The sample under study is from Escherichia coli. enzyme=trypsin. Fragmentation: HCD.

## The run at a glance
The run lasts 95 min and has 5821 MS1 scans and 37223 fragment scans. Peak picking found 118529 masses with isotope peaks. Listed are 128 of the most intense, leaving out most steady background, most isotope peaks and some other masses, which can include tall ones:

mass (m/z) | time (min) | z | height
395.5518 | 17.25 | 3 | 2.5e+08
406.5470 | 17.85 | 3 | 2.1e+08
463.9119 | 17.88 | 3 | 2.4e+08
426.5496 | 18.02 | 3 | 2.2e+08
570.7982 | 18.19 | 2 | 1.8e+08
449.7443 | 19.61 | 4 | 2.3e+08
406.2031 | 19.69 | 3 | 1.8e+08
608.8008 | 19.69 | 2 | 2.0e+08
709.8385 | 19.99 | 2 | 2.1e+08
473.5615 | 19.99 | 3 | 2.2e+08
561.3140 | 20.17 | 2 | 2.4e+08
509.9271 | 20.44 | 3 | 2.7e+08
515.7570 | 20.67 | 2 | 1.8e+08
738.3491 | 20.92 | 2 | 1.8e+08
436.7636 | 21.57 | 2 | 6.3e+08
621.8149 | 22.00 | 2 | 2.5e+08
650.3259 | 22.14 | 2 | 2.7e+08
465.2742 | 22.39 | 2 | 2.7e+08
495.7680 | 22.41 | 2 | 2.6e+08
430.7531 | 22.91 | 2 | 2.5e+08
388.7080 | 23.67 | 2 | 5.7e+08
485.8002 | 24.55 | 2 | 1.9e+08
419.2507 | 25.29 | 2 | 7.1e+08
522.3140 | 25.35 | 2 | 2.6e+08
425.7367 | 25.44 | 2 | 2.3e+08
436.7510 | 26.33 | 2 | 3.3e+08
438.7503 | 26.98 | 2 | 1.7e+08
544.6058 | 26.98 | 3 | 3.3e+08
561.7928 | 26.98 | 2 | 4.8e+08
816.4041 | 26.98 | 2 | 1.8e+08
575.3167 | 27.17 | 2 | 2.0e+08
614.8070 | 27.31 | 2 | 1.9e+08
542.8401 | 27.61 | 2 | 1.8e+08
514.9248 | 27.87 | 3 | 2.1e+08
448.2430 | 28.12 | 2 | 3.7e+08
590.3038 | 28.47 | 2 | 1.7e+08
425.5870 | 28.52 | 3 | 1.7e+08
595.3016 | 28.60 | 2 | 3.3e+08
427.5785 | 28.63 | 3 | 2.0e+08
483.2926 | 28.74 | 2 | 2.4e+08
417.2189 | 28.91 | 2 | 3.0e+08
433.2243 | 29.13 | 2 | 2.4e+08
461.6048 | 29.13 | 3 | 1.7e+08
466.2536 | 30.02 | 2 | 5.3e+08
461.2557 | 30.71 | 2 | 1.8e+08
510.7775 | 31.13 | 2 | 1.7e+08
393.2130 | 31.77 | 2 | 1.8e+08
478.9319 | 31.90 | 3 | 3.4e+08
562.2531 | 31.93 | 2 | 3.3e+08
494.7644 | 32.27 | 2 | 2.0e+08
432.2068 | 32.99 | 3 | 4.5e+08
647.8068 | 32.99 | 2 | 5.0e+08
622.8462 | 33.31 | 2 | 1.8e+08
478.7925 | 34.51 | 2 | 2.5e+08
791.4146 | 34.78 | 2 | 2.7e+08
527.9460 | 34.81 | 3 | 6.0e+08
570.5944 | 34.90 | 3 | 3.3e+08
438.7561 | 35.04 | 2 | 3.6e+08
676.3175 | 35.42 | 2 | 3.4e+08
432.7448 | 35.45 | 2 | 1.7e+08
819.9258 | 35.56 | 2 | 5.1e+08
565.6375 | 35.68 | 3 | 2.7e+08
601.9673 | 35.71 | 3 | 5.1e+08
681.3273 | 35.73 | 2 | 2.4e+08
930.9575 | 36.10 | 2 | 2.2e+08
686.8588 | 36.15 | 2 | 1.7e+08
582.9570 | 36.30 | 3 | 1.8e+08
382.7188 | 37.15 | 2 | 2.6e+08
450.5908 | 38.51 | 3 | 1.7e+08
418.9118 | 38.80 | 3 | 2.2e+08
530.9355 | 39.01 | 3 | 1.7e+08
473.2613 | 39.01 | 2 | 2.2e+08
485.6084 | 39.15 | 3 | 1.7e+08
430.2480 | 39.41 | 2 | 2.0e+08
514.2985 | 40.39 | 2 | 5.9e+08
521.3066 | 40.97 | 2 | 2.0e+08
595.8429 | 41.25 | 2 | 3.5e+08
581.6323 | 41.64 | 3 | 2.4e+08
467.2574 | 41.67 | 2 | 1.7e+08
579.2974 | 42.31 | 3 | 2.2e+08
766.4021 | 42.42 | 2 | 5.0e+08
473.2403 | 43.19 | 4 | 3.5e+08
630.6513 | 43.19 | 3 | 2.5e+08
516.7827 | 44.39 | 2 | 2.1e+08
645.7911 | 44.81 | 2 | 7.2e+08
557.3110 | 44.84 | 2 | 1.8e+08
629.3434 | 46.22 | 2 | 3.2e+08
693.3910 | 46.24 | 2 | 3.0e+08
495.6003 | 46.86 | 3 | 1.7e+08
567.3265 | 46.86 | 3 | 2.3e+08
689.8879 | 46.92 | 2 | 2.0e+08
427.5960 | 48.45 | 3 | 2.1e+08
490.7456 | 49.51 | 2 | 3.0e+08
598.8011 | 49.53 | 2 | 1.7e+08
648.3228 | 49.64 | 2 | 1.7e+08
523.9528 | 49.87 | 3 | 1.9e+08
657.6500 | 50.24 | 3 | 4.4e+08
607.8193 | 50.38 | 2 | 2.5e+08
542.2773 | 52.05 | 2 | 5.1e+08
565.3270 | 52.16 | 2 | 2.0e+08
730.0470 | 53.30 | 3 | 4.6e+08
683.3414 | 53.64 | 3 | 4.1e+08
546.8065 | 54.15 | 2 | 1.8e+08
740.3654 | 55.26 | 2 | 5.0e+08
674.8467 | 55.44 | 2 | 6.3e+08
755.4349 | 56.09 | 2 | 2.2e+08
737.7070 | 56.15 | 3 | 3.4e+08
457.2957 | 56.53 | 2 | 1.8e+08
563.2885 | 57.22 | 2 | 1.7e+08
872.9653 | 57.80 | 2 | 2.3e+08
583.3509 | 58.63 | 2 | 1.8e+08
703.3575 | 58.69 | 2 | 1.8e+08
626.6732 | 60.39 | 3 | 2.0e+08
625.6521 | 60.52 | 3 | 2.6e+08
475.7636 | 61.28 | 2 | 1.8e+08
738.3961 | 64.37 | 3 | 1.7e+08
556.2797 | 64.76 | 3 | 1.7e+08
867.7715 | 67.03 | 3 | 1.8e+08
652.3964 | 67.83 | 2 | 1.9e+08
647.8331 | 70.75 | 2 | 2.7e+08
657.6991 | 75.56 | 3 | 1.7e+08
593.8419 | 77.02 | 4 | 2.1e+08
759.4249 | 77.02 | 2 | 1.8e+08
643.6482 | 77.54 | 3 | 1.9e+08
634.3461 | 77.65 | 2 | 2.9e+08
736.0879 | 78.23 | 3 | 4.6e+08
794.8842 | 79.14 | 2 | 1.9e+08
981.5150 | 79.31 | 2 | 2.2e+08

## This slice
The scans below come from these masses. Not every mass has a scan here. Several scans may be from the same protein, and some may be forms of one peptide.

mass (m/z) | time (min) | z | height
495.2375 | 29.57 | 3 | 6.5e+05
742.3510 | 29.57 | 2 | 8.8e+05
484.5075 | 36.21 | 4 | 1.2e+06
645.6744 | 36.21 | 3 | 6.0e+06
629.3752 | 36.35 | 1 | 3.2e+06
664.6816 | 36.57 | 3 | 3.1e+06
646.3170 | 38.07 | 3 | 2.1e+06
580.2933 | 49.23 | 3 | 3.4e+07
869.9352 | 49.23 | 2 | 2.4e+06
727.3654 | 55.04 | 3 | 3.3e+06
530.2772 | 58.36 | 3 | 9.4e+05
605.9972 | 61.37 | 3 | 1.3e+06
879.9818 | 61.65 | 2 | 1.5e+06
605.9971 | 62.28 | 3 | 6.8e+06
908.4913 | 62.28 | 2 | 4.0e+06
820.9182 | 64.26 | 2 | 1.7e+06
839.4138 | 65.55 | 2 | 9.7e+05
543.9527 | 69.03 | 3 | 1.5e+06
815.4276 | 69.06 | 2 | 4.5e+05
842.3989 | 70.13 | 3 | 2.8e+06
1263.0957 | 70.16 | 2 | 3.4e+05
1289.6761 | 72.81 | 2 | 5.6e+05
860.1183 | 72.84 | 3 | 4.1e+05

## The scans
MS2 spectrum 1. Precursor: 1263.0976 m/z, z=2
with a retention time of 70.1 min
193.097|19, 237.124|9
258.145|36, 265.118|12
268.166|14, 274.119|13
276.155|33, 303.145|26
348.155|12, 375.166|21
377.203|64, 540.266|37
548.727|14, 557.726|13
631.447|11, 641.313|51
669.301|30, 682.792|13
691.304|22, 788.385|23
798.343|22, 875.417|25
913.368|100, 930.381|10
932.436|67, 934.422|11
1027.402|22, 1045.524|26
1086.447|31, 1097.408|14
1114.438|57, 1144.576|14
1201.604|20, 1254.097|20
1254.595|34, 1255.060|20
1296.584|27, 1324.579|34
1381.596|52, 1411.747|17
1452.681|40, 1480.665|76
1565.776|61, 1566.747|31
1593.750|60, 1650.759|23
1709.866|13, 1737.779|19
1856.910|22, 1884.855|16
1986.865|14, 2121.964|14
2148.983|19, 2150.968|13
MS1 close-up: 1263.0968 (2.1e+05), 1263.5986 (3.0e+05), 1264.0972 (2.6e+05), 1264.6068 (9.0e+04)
Fragment annotation:
m/z 276.155: y2 +EK
m/z 377.203: y3 +T
m/z 641.313: y5 +TY
m/z 788.385: y6 +F
m/z 875.417: y7 +S
m/z 932.436: y8 +G
m/z 1045.524: y9 +I
m/z 1144.576: y10 +V
m/z 1201.604: y11 +G
m/z 1411.747: y13 +PL
m/z 1856.910: y17
m/z 540.266: b3 +[Carbamidomethyl]-YRY
m/z 669.301: b4 +E
m/z 798.343: b5 +E
m/z 913.368: b6 +D
m/z 1027.402: b7 +N
m/z 1114.438: b8 +S
m/z 1324.579: b10 +PL
m/z 1381.596: b11 +G
m/z 691.304: b11++
m/z 1480.665: b12 +V
m/z 1593.750: b13 +I
m/z 1650.759: b14 +G
m/z 1737.779: b15 +S
m/z 1884.855: b16 +F
m/z 2148.983: b18 +TY
m/z 258.145: y2-H2O
m/z 1709.866: y16-H2O
m/z 1097.408: b8-NH3
m/z 682.792: b11-NH3++
m/z 934.422: b16-NH3++
m/z 193.097: a1
m/z 1086.447: a8
m/z 1296.584: a10
m/z 1452.681: a12
m/z 1254.097: p-H2O++
m/z 1254.595: p-NH3++
m/z 237.124: internal TY-CO
m/z 265.118: internal TY
m/z 268.166: internal PLG
Possible identities:
* [Carbamidomethyl]-YRYEEDNSPLGVIGSFTYTEK [0.35]
* YRYE[Carbamidomethyl]EDNSPLGVIGSFTYTEK [0.25]
Positional isomers that this scan does not fully resolve.

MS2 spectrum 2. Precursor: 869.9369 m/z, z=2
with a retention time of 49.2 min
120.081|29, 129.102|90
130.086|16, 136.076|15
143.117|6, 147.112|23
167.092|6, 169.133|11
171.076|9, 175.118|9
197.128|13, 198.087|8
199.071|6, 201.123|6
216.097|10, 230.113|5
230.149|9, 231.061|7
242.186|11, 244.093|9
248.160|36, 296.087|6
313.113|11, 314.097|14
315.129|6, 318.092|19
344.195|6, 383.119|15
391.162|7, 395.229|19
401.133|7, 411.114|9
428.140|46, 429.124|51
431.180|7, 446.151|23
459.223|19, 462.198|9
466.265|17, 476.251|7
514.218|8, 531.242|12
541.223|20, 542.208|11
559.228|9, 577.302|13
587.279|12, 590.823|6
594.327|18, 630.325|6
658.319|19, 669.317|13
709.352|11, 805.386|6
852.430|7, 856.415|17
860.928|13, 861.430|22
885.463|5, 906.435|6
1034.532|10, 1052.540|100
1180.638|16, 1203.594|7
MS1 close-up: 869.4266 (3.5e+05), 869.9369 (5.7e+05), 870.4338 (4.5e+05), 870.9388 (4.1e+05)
Fragment annotation:
m/z 147.112: y1 +K
m/z 248.160: y2 +T
m/z 395.229: y3 +F
m/z 466.265: y4 +A
m/z 594.327: y5 +Q
m/z 709.352: y6 +D
m/z 856.415: y7 +F
m/z 1052.540: y9 +PV
m/z 1180.638: y10 +K
m/z 590.823: y10++
m/z 216.097: b2 +QS
m/z 446.151: b4 +DD
m/z 559.228: b5 +L
m/z 129.102: y1-H2O
m/z 130.086: y1-NH3
m/z 230.149: y2-H2O
m/z 577.302: y5-NH3
m/z 1034.532: y9-H2O
m/z 198.087: b2-H2O
m/z 199.071: b2-NH3
m/z 313.113: b3-H2O
m/z 314.097: b3-NH3
m/z 428.140: b4-H2O
m/z 429.124: b4-NH3
m/z 541.223: b5-H2O
m/z 542.208: b5-NH3
m/z 669.317: b6-H2O
m/z 531.242: a5
m/z 860.928: p-H2O++
m/z 861.430: p-NH3++
m/z 169.133: internal PV-CO
m/z 197.128: internal PV
m/z 231.061: internal DD
m/z 242.186: internal LK
m/z 244.093: internal DQ
m/z 315.129: internal DQA
m/z 318.092: internal SDD
m/z 344.195: internal PVF
m/z 391.162: internal FDQ
m/z 459.223: internal PVFD
m/z 462.198: internal FDQA
m/z 587.279: internal PVFDQ
m/z 658.319: internal PVFDQA
m/z 120.081: F immonium
Possible identities:
* QSDDLKPVFDQAFTK [0.99]

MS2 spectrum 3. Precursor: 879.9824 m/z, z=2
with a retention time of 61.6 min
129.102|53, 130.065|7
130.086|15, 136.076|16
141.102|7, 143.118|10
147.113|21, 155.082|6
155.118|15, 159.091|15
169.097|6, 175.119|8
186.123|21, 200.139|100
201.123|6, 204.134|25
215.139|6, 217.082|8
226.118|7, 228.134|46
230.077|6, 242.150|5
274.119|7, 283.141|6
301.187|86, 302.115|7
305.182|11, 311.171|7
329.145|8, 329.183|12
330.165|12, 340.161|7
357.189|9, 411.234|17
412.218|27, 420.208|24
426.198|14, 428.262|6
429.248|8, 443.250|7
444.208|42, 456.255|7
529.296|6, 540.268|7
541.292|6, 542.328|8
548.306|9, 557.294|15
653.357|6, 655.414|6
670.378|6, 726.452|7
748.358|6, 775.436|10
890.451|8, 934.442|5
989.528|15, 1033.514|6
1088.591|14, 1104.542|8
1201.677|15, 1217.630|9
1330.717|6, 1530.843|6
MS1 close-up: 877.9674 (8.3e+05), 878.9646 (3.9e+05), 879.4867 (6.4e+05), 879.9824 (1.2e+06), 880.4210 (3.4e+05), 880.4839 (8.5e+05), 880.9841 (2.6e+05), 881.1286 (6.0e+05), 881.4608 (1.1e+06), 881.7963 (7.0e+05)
Fragment annotation:
m/z 147.113: y1 +K
m/z 204.134: y2 +G
m/z 301.187: y3 +P
m/z 429.248: y4 +Q
m/z 542.328: y5 +I
m/z 655.414: y6 +L
m/z 726.452: y7 +A
m/z 186.123: b2 +GK
m/z 357.189: b4 +GN
m/z 456.255: b5 +V
m/z 748.358: b7 +EY
m/z 934.442: b8 +W
m/z 1033.514: b9 +V
m/z 1104.542: b10 +A
m/z 1217.630: b11 +L
m/z 1330.717: b12 +I
m/z 129.102: y1-H2O
m/z 130.086: y1-NH3
m/z 411.234: y4-H2O
m/z 412.218: y4-NH3
m/z 169.097: b2-NH3
m/z 226.118: b3-NH3
m/z 340.161: b4-NH3
m/z 428.262: a5
m/z 283.141: internal QPG
m/z 136.076: Y immonium
m/z 159.091: W immonium
Possible identities:
* GKGNVEYWVALIQPGK [0.99]

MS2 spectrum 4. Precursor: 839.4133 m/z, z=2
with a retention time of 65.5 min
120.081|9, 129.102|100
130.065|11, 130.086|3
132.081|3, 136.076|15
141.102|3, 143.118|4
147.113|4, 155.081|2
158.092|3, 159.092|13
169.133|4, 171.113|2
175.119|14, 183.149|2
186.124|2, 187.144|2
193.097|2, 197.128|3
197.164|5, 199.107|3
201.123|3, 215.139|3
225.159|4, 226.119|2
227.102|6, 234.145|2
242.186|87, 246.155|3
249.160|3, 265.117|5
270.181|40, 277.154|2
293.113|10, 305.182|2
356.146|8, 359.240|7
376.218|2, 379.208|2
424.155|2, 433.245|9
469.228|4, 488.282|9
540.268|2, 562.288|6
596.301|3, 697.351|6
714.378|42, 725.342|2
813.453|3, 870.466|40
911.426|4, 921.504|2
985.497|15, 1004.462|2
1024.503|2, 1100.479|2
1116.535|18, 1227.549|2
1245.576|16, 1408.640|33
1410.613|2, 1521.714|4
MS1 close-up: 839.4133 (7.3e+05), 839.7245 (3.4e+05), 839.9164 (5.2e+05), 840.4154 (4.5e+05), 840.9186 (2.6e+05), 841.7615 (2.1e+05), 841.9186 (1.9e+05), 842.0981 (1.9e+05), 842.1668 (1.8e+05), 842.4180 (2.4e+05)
Fragment annotation:
m/z 175.119: y1 +R
m/z 246.155: y2 +A
m/z 359.240: y3 +L
m/z 488.282: y4 +E
m/z 714.378: y6 +PE
m/z 813.453: y7 +V
m/z 870.466: y8 +G
m/z 985.497: y9 +D
m/z 1116.535: y10 +M
m/z 1245.576: y11 +E
m/z 1408.640: y12 +Y
m/z 1521.714: y13 +L
m/z 270.181: b2 +[Carbamidomethyl]-VL
m/z 433.245: b3 +Y
m/z 562.288: b4 +E
m/z 158.092: y1-NH3
m/z 697.351: y6-NH3
m/z 129.102: a1
m/z 242.186: a2
m/z 169.133: internal VP-CO
m/z 197.128: internal VP
m/z 199.107: internal PE-CO
m/z 227.102: internal PE
m/z 249.160: internal LY-CO
m/z 265.117: internal YE-CO
m/z 277.154: internal LY
m/z 293.113: internal YE
m/z 356.146: internal PEE
m/z 424.155: internal YEM
m/z 469.228: internal PEEL
m/z 540.268: internal PEELA
m/z 136.076: Y immonium
Possible identities:
* [Carbamidomethyl]-VLYEMDGVPEELAR [0.85]

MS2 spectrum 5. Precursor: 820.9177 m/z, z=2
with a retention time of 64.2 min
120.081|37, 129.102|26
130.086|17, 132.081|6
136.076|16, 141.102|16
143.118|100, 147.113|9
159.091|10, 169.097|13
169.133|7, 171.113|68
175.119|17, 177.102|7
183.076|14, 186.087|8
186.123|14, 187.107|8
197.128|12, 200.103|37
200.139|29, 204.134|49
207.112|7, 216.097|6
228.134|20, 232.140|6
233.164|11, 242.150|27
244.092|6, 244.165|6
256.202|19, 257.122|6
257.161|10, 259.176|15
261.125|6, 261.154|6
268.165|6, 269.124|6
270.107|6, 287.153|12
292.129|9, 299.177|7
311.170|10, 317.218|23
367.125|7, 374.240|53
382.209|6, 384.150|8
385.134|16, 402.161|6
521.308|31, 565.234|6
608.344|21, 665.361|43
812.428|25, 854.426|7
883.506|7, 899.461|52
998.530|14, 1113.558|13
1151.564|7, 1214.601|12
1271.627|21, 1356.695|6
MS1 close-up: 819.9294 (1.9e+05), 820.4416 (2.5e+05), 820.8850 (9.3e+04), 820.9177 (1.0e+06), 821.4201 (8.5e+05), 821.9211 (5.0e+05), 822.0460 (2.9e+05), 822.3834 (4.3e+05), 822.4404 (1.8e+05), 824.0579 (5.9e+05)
Fragment annotation: no assignments
Possible identities: unidentified

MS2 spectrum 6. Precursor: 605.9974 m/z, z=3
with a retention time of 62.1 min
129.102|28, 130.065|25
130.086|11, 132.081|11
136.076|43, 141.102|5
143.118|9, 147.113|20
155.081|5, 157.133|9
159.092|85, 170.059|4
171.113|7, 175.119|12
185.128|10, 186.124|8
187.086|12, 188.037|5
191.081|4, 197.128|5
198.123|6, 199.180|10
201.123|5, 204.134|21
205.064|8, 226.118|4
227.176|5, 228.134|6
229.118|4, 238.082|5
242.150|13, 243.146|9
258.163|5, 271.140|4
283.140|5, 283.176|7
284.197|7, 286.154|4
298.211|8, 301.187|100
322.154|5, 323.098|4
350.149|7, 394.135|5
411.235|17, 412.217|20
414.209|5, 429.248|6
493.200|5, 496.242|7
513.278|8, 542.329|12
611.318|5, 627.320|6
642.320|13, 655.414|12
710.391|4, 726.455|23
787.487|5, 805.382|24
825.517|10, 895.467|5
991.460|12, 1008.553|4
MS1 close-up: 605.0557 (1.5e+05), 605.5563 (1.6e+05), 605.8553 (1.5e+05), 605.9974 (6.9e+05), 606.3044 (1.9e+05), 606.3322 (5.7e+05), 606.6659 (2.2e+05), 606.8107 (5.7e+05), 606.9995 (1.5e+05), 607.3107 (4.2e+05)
Against scan 3, the neutral mass is about 57.02 Da heavier. Recurring here: that scan's y1, y2, y3, y4, y5, y6 and y7. Shifted by that mass: scan 3's b2 to 243.146, b4 to 414.209, b5 to 513.278, b7 to 805.382, b8 to 991.460.
Fragment annotation:
m/z 147.113: y1 +K
m/z 204.134: y2 +G
m/z 301.187: y3 +P
m/z 429.248: y4 +Q
m/z 542.329: y5 +I
m/z 655.414: y6 +L
m/z 726.455: y7 +A
m/z 825.517: y8 +V
m/z 243.146: b2 +[Carbamidomethyl]-GK
m/z 414.209: b4 +GN
m/z 513.278: b5 +V
m/z 642.320: b6 +E
m/z 805.382: b7 +Y
m/z 991.460: b8 +W
m/z 129.102: y1-H2O
m/z 130.086: y1-NH3
m/z 186.124: y2-H2O
m/z 283.176: y3-H2O
m/z 411.235: y4-H2O
m/z 412.217: y4-NH3
m/z 226.118: b2-NH3
m/z 283.140: b3-NH3
m/z 143.118: internal VA-CO
m/z 155.081: internal PG
m/z 157.133: internal AL-CO
m/z 171.113: internal VA
m/z 185.128: internal AL
m/z 199.180: internal LI-CO
m/z 201.123: internal VE-CO
m/z 227.176: internal LI
m/z 229.118: internal VE
m/z 242.150: internal IQ
m/z 271.140: internal GNV
m/z 284.197: internal VAL
m/z 286.154: internal WV
m/z 298.211: internal ALI
m/z 322.154: internal YW-CO
m/z 350.149: internal YW
m/z 136.076: Y immonium
m/z 159.092: W immonium
Possible identities:
* [Carbamidomethyl]-GKGNVEYWVALIQPGK [0.65]
* GK[Carbamidomethyl]GNVEYWVALIQPGK [0.05]
Positional isomers that this scan does not fully resolve.

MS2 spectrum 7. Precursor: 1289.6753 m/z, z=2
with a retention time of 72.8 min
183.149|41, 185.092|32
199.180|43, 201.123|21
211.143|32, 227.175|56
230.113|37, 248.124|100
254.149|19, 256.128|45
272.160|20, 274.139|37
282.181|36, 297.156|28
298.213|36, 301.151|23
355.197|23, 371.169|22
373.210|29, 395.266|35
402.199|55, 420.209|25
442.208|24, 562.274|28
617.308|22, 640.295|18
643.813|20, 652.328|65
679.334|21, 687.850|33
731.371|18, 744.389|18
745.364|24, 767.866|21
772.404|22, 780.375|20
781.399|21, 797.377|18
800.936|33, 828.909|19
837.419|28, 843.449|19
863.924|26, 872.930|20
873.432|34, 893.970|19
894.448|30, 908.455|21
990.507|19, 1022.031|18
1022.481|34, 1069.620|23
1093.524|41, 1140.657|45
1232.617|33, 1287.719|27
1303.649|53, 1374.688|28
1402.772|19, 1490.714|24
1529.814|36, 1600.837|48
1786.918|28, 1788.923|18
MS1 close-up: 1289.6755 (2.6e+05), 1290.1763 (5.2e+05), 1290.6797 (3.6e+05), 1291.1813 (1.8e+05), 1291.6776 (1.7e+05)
Fragment annotation:
m/z 248.124: y2 +TQ
m/z 420.209: y4 +TA
m/z 227.175: b2 +LI
m/z 298.213: b3 +A
m/z 395.266: b4 +P
m/z 1069.620: b10
m/z 1140.657: b11 +A
m/z 1287.719: b12 +F
m/z 1529.814: b14 +NQ
m/z 1600.837: b15 +A
m/z 800.936: b15++
m/z 1786.918: b16 +W
m/z 893.970: b16++
m/z 230.113: y2-H2O
m/z 301.151: y3-H2O
m/z 402.199: y4-H2O
m/z 1022.031: b19-NH3++
m/z 199.180: a2
m/z 254.149: internal TAV-H2O
m/z 256.128: internal TTA-H2O
m/z 272.160: internal TAV
m/z 274.139: internal TTA
m/z 282.181: internal IAP
m/z 297.156: internal PAQ
m/z 373.210: internal TTAV
m/z 562.274: internal PAQHQ
Possible identities:
* LIAPLPAQHQAFNQAWTTAVTATQ [0.90]

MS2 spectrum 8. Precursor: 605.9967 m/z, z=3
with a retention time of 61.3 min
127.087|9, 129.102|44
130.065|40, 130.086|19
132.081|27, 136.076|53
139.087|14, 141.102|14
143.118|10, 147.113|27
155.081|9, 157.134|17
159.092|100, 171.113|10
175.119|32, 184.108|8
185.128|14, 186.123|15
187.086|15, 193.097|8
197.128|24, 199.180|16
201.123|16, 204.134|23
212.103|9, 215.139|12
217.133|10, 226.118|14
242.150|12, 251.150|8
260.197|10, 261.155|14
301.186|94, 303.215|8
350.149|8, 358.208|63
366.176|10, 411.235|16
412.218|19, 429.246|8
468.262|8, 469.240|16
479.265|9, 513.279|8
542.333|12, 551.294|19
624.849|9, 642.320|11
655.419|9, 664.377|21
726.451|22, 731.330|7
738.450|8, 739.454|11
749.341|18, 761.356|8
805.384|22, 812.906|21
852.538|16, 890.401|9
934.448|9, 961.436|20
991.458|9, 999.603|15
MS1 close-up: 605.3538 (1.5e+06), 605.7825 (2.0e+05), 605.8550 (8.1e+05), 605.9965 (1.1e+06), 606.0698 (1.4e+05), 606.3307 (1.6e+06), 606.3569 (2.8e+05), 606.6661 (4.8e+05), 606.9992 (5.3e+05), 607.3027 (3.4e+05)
Against scan 3, this peptide measures about 57.02 Da heavier. Shared peaks include scan 3's y1, y2, y3, y4, y5, y6 and y7. Moved by the same mass: scan 3's b5 to 513.279, b7 to 805.384, b8 to 991.458.
Fragment annotation:
m/z 147.113: y1 +K
m/z 204.134: y2 +G
m/z 301.186: y3 +P
m/z 429.246: y4 +Q
m/z 542.333: y5 +I
m/z 655.419: y6 +L
m/z 726.451: y7 +A
m/z 513.279: b5
m/z 642.320: b6 +E
m/z 805.384: b7 +Y
m/z 991.458: b8 +W
m/z 129.102: y1-H2O
m/z 130.086: y1-NH3
m/z 186.123: y2-H2O
m/z 411.235: y4-H2O
m/z 412.218: y4-NH3
m/z 226.118: b2-NH3
m/z 136.076: Y immonium
m/z 159.092: W immonium
Possible identities:
* [Carbamidomethyl]-GKGNVEYWVALIQPGK [0.70]

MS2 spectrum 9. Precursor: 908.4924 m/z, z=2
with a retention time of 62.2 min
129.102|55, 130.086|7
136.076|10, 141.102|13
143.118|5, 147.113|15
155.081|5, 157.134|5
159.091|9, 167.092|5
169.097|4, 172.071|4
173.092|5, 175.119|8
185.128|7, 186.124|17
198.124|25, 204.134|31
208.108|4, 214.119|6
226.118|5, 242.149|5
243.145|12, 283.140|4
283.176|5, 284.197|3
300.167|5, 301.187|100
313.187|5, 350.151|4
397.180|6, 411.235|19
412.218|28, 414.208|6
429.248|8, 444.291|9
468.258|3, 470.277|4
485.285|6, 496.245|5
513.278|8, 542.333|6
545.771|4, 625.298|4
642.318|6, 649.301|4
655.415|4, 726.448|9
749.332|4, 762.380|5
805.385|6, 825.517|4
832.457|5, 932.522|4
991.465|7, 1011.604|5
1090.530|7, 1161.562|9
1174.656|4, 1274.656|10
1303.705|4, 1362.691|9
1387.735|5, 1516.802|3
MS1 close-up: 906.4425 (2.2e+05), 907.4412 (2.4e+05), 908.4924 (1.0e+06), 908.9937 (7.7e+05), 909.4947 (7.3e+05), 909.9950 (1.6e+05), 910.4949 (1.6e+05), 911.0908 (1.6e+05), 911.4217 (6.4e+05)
Compared with scan 3, the neutral mass is about 57.02 Da heavier. Shared peaks include scan 3's y1, y2, y3, y4, y5, y6 and y7. Shifted by that mass: scan 3's b2 to 243.145, b4 to 414.208, b5 to 513.278, b7 to 805.385, b8 to 991.465.
Fragment annotation:
m/z 147.113: y1 +K
m/z 204.134: y2 +G
m/z 301.187: y3 +P
m/z 429.248: y4 +Q
m/z 542.333: y5 +I
m/z 655.415: y6 +L
m/z 726.448: y7 +A
m/z 825.517: y8 +V
m/z 1011.604: y9 +W
m/z 1174.656: y10 +Y
m/z 1303.705: y11 +E
m/z 1516.802: y13 +NV
m/z 243.145: b2 +[Carbamidomethyl]-GK
m/z 300.167: b3 +G
m/z 414.208: b4 +N
m/z 513.278: b5 +V
m/z 642.318: b6 +E
m/z 805.385: b7 +Y
m/z 991.465: b8 +W
m/z 1090.530: b9 +V
m/z 545.771: b9++
m/z 1161.562: b10 +A
m/z 1274.656: b11 +L
m/z 1387.735: b12 +I
m/z 129.102: y1-H2O
m/z 130.086: y1-NH3
m/z 186.124: y2-H2O
m/z 283.176: y3-H2O
m/z 411.235: y4-H2O
m/z 412.218: y4-NH3
m/z 226.118: b2-NH3
m/z 283.140: b3-NH3
m/z 397.180: b4-NH3
m/z 496.245: b5-NH3
m/z 625.298: b6-NH3
m/z 485.285: a5
m/z 155.081: internal PG
m/z 157.134: internal AL-CO
m/z 172.071: internal GN
m/z 185.128: internal AL
m/z 214.119: internal NV
m/z 242.149: internal IQ
m/z 284.197: internal VAL
m/z 350.151: internal YW
m/z 470.277: internal WVAL
m/z 136.076: Y immonium
m/z 159.091: W immonium
Possible identities:
* [Carbamidomethyl]-GKGNVEYWVALIQPGK [0.65]
* GK[Carbamidomethyl]GNVEYWVALIQPGK [0.05]
Positional isomers that this scan does not fully resolve.

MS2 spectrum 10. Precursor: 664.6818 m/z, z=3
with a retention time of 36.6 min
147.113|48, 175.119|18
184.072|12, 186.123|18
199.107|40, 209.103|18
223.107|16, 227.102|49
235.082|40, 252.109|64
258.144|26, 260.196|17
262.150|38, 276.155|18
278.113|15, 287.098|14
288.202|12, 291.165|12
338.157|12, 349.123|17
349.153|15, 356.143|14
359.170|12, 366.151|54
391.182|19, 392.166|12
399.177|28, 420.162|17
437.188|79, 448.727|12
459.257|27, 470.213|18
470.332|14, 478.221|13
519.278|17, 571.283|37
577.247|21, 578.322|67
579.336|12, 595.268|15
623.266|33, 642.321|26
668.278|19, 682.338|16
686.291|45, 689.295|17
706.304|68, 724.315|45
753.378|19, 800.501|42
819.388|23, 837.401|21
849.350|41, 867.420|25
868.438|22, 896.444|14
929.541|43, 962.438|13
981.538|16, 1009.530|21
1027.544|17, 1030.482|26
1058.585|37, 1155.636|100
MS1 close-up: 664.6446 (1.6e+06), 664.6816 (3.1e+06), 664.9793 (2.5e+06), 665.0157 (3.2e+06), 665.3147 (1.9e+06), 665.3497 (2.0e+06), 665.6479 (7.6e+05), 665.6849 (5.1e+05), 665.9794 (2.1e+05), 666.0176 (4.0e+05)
Fragment annotation:
m/z 147.113: y1 +K
m/z 260.196: y2 +I
m/z 470.332: y4 +PI
m/z 800.501: y7 +SSR
m/z 929.541: y8 +E
m/z 1058.585: y9 +E
m/z 1155.636: y10 +P
m/z 578.322: y10++
m/z 366.151: b3 +[Carbamidomethyl]-GNH
m/z 437.188: b4 +A
m/z 623.266: b5 +W
m/z 724.315: b6 +T
m/z 837.401: b7 +L
m/z 349.123: b3-NH3
m/z 420.162: b4-NH3
m/z 706.304: b6-H2O
m/z 819.388: b7-H2O
m/z 338.157: a3
m/z 199.107: internal PE-CO
m/z 209.103: internal HA
m/z 227.102: internal PE
m/z 252.109: internal NH
m/z 356.143: internal PEE
m/z 359.170: internal AWT
Possible identities:
* [Carbamidomethyl]-GNHAWTLPEESSRPIIK [0.55]
* GNH[Carbamidomethyl]AWTLPEESSRPIIK [0.15]
Positional isomers that this scan does not fully resolve.

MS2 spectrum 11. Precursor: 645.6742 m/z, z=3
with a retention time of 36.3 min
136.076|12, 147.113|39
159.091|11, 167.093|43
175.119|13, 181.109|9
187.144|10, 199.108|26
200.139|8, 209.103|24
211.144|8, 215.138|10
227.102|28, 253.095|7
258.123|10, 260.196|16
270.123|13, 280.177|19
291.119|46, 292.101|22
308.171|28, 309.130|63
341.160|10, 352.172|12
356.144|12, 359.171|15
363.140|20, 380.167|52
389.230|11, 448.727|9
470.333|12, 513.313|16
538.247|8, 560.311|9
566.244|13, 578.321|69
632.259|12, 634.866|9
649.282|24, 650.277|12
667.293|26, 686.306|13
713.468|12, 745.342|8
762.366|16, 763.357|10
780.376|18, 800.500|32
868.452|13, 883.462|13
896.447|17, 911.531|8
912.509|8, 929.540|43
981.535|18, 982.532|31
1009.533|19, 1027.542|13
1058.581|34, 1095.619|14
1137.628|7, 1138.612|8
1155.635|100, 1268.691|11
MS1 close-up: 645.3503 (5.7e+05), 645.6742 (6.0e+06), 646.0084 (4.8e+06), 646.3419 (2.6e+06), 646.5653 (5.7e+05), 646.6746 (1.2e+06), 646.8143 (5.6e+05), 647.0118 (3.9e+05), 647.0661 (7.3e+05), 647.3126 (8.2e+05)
Fragment annotation:
m/z 147.113: y1 +K
m/z 260.196: y2 +I
m/z 187.144: y3++ +I
m/z 470.333: y4 +P
m/z 713.468: y6 +SR
m/z 800.500: y7 +S
m/z 929.540: y8 +E
m/z 1058.581: y9 +E
m/z 1155.635: y10 +P
m/z 578.321: y10++
m/z 634.866: y11++ +L
m/z 309.130: b3 +GNH
m/z 380.167: b4 +A
m/z 566.244: b5 +W
m/z 667.293: b6 +T
m/z 780.376: b7 +L
m/z 911.531: y8-H2O
m/z 912.509: y8-NH3
m/z 1137.628: y10-H2O
m/z 1138.612: y10-NH3
m/z 291.119: b3-H2O
m/z 292.101: b3-NH3
m/z 363.140: b4-NH3
m/z 649.282: b6-H2O
m/z 762.366: b7-H2O
m/z 763.357: b7-NH3
m/z 352.172: a4
m/z 538.247: a5
m/z 181.109: internal HA-CO
m/z 199.108: internal PE-CO
m/z 209.103: internal HA
m/z 211.144: internal LP
m/z 215.138: internal TL
m/z 227.102: internal PE
m/z 258.123: internal AW
m/z 341.160: internal AWT-H2O
m/z 356.144: internal PEE
m/z 359.171: internal AWT
m/z 686.306: internal PEESSR
m/z 159.091: W immonium
Possible identities:
* GNHAWTLPEESSRPIIK [0.99]

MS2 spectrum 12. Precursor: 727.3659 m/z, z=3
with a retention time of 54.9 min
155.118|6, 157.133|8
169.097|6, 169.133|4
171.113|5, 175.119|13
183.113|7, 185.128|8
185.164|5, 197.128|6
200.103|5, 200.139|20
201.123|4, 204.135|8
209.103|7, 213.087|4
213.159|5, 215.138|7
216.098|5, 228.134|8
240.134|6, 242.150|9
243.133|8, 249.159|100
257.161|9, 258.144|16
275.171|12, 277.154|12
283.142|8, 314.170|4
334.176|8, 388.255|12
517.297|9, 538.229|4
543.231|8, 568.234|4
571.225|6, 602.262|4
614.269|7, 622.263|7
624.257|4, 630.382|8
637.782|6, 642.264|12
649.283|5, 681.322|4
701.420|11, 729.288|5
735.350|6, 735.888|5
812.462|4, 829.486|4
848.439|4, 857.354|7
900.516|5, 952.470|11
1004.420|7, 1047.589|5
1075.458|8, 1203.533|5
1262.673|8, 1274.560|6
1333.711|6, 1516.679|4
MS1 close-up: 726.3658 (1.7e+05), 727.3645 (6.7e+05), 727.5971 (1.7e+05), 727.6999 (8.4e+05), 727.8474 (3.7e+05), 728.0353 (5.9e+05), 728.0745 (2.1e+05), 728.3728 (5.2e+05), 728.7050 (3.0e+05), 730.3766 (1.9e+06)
Fragment annotation:
m/z 275.171: y2 +QK
m/z 388.255: y3 +L
m/z 517.297: y4 +E
m/z 630.382: y5 +L
m/z 701.420: y6 +A
m/z 900.516: y8 +AQ
m/z 1047.589: y9 +F
m/z 1262.673: y11 +SQ
m/z 1333.711: y12 +A
m/z 735.888: y13++ +H
m/z 952.470: y18++
m/z 277.154: b2 +YI
m/z 334.176: b3 +G
m/z 257.161: y2-H2O
m/z 258.144: y2-NH3
m/z 249.159: a2
m/z 157.133: internal AL-CO
m/z 171.113: internal IG
m/z 185.128: internal AL
m/z 200.103: internal AQ
m/z 209.103: internal HA
m/z 215.138: internal LE-CO
m/z 216.098: internal SQ
m/z 242.150: internal LQ
m/z 243.133: internal LE
m/z 314.170: internal ALE
Possible identities:
* YIGASSMHASQFAQALELQK [0.99]

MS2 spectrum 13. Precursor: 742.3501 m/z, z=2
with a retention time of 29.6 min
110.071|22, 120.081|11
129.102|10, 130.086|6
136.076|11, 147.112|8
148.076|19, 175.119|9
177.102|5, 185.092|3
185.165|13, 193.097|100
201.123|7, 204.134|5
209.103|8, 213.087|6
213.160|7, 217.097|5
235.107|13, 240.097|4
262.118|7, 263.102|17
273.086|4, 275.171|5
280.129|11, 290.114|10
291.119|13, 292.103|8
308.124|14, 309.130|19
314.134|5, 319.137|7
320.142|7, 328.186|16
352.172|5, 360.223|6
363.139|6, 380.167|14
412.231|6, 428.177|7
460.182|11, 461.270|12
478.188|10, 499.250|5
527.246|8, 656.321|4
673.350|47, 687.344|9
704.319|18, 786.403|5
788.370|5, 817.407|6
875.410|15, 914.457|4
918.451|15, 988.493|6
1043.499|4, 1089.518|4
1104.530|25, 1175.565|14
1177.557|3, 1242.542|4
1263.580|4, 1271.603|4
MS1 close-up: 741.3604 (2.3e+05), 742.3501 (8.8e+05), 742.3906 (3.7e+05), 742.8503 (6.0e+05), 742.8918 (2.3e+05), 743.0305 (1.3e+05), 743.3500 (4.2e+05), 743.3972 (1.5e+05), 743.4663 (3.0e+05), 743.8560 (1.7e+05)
Against scan 11, the neutral mass is about 451.32 Da lighter. Recurring here: that scan's b3 and b4. Moved by the same mass: that scan's y10 to 704.319 (y6 here).
Fragment annotation:
m/z 175.119: y1 +R
m/z 704.319: y6
m/z 817.407: y7 +L
m/z 918.451: y8 +T
m/z 1104.530: y9 +W
m/z 1175.565: y10 +A
m/z 309.130: b3 +GNH
m/z 380.167: b4 +A
m/z 291.119: b3-H2O
m/z 292.103: b3-NH3
m/z 363.139: b4-NH3
m/z 352.172: a4
m/z 110.071: H immonium
Possible identities:
* GNHAWTLPEESSR [0.99]

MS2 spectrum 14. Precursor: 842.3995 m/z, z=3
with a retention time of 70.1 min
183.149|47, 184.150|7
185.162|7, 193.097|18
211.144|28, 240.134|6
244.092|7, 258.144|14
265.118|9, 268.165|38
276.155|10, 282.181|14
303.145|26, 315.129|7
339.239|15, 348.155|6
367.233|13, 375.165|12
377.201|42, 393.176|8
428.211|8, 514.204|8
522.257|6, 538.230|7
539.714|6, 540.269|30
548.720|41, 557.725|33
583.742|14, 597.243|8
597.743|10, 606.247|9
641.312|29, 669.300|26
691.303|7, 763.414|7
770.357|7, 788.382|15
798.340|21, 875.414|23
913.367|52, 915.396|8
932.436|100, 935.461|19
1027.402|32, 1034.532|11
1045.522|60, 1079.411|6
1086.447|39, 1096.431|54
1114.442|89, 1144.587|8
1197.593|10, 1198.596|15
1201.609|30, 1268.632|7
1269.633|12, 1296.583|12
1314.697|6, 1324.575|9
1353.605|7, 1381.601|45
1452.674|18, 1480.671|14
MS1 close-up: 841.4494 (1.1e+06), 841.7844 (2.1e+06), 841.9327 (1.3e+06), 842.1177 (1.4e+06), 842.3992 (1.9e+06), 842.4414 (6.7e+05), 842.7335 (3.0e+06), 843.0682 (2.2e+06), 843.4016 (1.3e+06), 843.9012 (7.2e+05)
Fragment annotation:
m/z 276.155: y2 +EK
m/z 377.201: y3 +T
m/z 540.269: y4 +Y
m/z 641.312: y5 +T
m/z 788.382: y6 +F
m/z 875.414: y7 +S
m/z 932.436: y8 +G
m/z 1045.522: y9 +I
m/z 1144.587: y10 +V
m/z 1201.609: y11 +G
m/z 1314.697: y12 +L
m/z 669.300: b4
m/z 798.340: b5 +E
m/z 913.367: b6 +D
m/z 1027.402: b7 +N
m/z 514.204: b7++
m/z 1114.442: b8 +S
m/z 557.725: b8++
m/z 606.247: b9++ +P
m/z 1324.575: b10 +L
m/z 1381.601: b11 +G
m/z 691.303: b11++
m/z 1480.671: b12 +V
m/z 258.144: y2-H2O
m/z 522.257: y4-H2O
m/z 1096.431: b8-H2O
m/z 548.720: b8-H2O++
m/z 597.243: b9-H2O++
m/z 597.743: b9-NH3++
m/z 193.097: a1
m/z 1086.447: a8
m/z 1296.583: a10
m/z 1353.605: a11
m/z 1452.674: a12
m/z 183.149: internal PL-CO
m/z 211.144: internal PL
m/z 265.118: internal TY
m/z 268.165: internal PLG
m/z 367.233: internal PLGV
m/z 393.176: internal GSFT
Possible identities:
* [Carbamidomethyl]-YRYEEDNSPLGVIGSFTYTEK [0.30]
* YRYE[Carbamidomethyl]EDNSPLGVIGSFTYTEK [0.25]
Positional isomers that this scan does not fully resolve.

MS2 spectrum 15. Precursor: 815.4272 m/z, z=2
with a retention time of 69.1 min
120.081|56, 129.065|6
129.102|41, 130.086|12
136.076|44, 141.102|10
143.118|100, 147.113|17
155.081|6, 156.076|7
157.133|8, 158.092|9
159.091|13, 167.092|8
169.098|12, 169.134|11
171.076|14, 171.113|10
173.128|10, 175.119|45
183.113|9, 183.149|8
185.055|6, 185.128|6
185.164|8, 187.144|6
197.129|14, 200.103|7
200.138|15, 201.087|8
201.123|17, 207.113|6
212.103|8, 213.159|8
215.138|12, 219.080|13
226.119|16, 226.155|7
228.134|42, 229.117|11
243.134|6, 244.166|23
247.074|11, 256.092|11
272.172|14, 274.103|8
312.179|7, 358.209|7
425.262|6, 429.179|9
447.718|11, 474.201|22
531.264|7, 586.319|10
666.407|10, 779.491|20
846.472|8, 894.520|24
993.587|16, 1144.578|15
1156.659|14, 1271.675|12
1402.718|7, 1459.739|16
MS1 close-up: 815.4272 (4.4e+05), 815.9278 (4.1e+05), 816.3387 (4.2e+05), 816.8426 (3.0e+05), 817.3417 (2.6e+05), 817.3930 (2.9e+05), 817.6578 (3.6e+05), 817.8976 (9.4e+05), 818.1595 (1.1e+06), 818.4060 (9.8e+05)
Fragment annotation:
m/z 175.119: y1 +R
m/z 312.179: y2 +H
m/z 425.262: y3 +I
m/z 666.407: y5 +LQ
m/z 779.491: y6 +I
m/z 894.520: y7 +D
m/z 993.587: y8 +V
m/z 1156.659: y9 +Y
m/z 1271.675: y10 +D
m/z 1402.718: y11 +M
m/z 1459.739: y12 +G
m/z 171.113: b1 +[Carbamidomethyl]-L
m/z 228.134: b2 +G
m/z 474.201: b4 +MD
m/z 158.092: y1-NH3
m/z 143.118: a1
m/z 200.138: a2
m/z 201.123: internal DI-CO
m/z 219.080: internal MD-CO
m/z 229.117: internal DI
m/z 247.074: internal MD
m/z 136.076: Y immonium
Possible identities:
* [Carbamidomethyl]-LGMDYVDILQIHR [0.85]

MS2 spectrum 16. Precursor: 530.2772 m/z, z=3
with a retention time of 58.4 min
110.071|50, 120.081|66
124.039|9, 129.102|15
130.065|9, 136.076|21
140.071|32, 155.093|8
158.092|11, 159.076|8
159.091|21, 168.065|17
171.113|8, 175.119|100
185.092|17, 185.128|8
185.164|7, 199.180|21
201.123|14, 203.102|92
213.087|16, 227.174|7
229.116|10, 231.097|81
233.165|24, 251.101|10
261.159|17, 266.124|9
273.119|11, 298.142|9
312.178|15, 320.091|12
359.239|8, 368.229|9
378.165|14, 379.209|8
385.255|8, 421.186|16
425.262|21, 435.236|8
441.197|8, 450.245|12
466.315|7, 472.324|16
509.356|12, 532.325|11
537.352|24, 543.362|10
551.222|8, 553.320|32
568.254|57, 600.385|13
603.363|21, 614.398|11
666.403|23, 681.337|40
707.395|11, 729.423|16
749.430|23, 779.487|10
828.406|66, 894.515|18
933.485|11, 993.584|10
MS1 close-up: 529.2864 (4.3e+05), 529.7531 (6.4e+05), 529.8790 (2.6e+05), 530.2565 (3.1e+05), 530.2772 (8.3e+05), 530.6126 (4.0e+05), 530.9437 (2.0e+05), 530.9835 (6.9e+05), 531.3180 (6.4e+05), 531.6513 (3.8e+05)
Compared with scan 15, this peptide measures about 41.03 Da lighter. Shared peaks include that scan's y1, y2, y3, y5, y6, y7 and y8.
Fragment annotation:
m/z 175.119: y1 +R
m/z 312.178: y2 +H
m/z 425.262: y3 +I
m/z 553.320: y4 +Q
m/z 666.403: y5 +L
m/z 779.487: y6 +I
m/z 894.515: y7 +D
m/z 993.584: y8 +V
m/z 171.113: b2 +LG
m/z 158.092: y1-NH3
m/z 320.091: internal GM[Oxidation]D
m/z 378.165: internal DYV
m/z 379.209: internal QIH
m/z 110.071: H immonium
m/z 136.076: Y immonium
Possible identities:
* LGM[Oxidation]DYVDILQIHR [0.99]
Probable second peptide in the scan: RVPLAPDIDAAIIAR (3+), giving y3 359.239, b4 466.315, y4 472.324, b5 537.352, y5 543.362, y6 614.398, y7 729.423, b7 749.430

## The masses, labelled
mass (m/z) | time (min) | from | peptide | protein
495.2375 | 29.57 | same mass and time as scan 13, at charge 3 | GNHAWTLPEESSR | yajO
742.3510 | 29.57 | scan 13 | GNHAWTLPEESSR | yajO
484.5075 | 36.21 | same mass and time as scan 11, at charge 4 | GNHAWTLPEESSRPIIK | yajO
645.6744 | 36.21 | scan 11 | GNHAWTLPEESSRPIIK | yajO
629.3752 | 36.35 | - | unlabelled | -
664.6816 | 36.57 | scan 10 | [Carbamidomethyl]-GNHAWTLPEESSRPIIK (uncertain) | yajO, if the peptide is right
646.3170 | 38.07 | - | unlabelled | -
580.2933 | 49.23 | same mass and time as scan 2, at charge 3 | QSDDLKPVFDQAFTK | yiaF
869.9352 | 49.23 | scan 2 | QSDDLKPVFDQAFTK | yiaF
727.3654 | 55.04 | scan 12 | YIGASSMHASQFAQALELQK | yajO
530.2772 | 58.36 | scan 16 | LGM[Oxidation]DYVDILQIHR | yajO
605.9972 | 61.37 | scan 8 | [Carbamidomethyl]-GKGNVEYWVALIQPGK (uncertain) | rplP, if the peptide is right
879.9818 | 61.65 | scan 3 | GKGNVEYWVALIQPGK | rplP
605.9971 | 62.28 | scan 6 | [Carbamidomethyl]-GKGNVEYWVALIQPGK (uncertain) | rplP, if the peptide is right
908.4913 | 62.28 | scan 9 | [Carbamidomethyl]-GKGNVEYWVALIQPGK (uncertain) | rplP, if the peptide is right
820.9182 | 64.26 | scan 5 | unlabelled | -
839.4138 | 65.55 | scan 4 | [Carbamidomethyl]-VLYEMDGVPEELAR | rplP
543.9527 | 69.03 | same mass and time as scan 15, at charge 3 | [Carbamidomethyl]-LGMDYVDILQIHR | yajO
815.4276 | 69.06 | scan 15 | [Carbamidomethyl]-LGMDYVDILQIHR | yajO
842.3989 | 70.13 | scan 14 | [Carbamidomethyl]-YRYEEDNSPLGVIGSFTYTEK (only a guess) | ompX, if the peptide is right
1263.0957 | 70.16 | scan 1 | [Carbamidomethyl]-YRYEEDNSPLGVIGSFTYTEK (only a guess) | ompX, if the peptide is right
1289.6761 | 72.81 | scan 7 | LIAPLPAQHQAFNQAWTTAVTATQ | yiaF
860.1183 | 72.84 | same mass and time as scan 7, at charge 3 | LIAPLPAQHQAFNQAWTTAVTATQ | yiaF

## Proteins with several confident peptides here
- Scans 2 and 7: 2 peptides of Uncharacterized protein YiaF (yiaF, P0ADK2). These scans cover residues 141-155 and 213-236 of its 236 residues.
- Scans 3 and 4: 2 peptides of Large ribosomal subunit protein uL16 (rplP, P0ADY9). These scans cover residues 85-114 of its 136 residues. Scans 6, 8 and 9 may belong here too.
- Scans 11, 12, 13, 15 and 16: 4 peptides of 1-deoxyxylulose-5-phosphate synthase YajO (yajO, P77735). These scans cover residues 29-45, 116-128 and 153-172 of its 324 residues. Scan 10 may belong here too.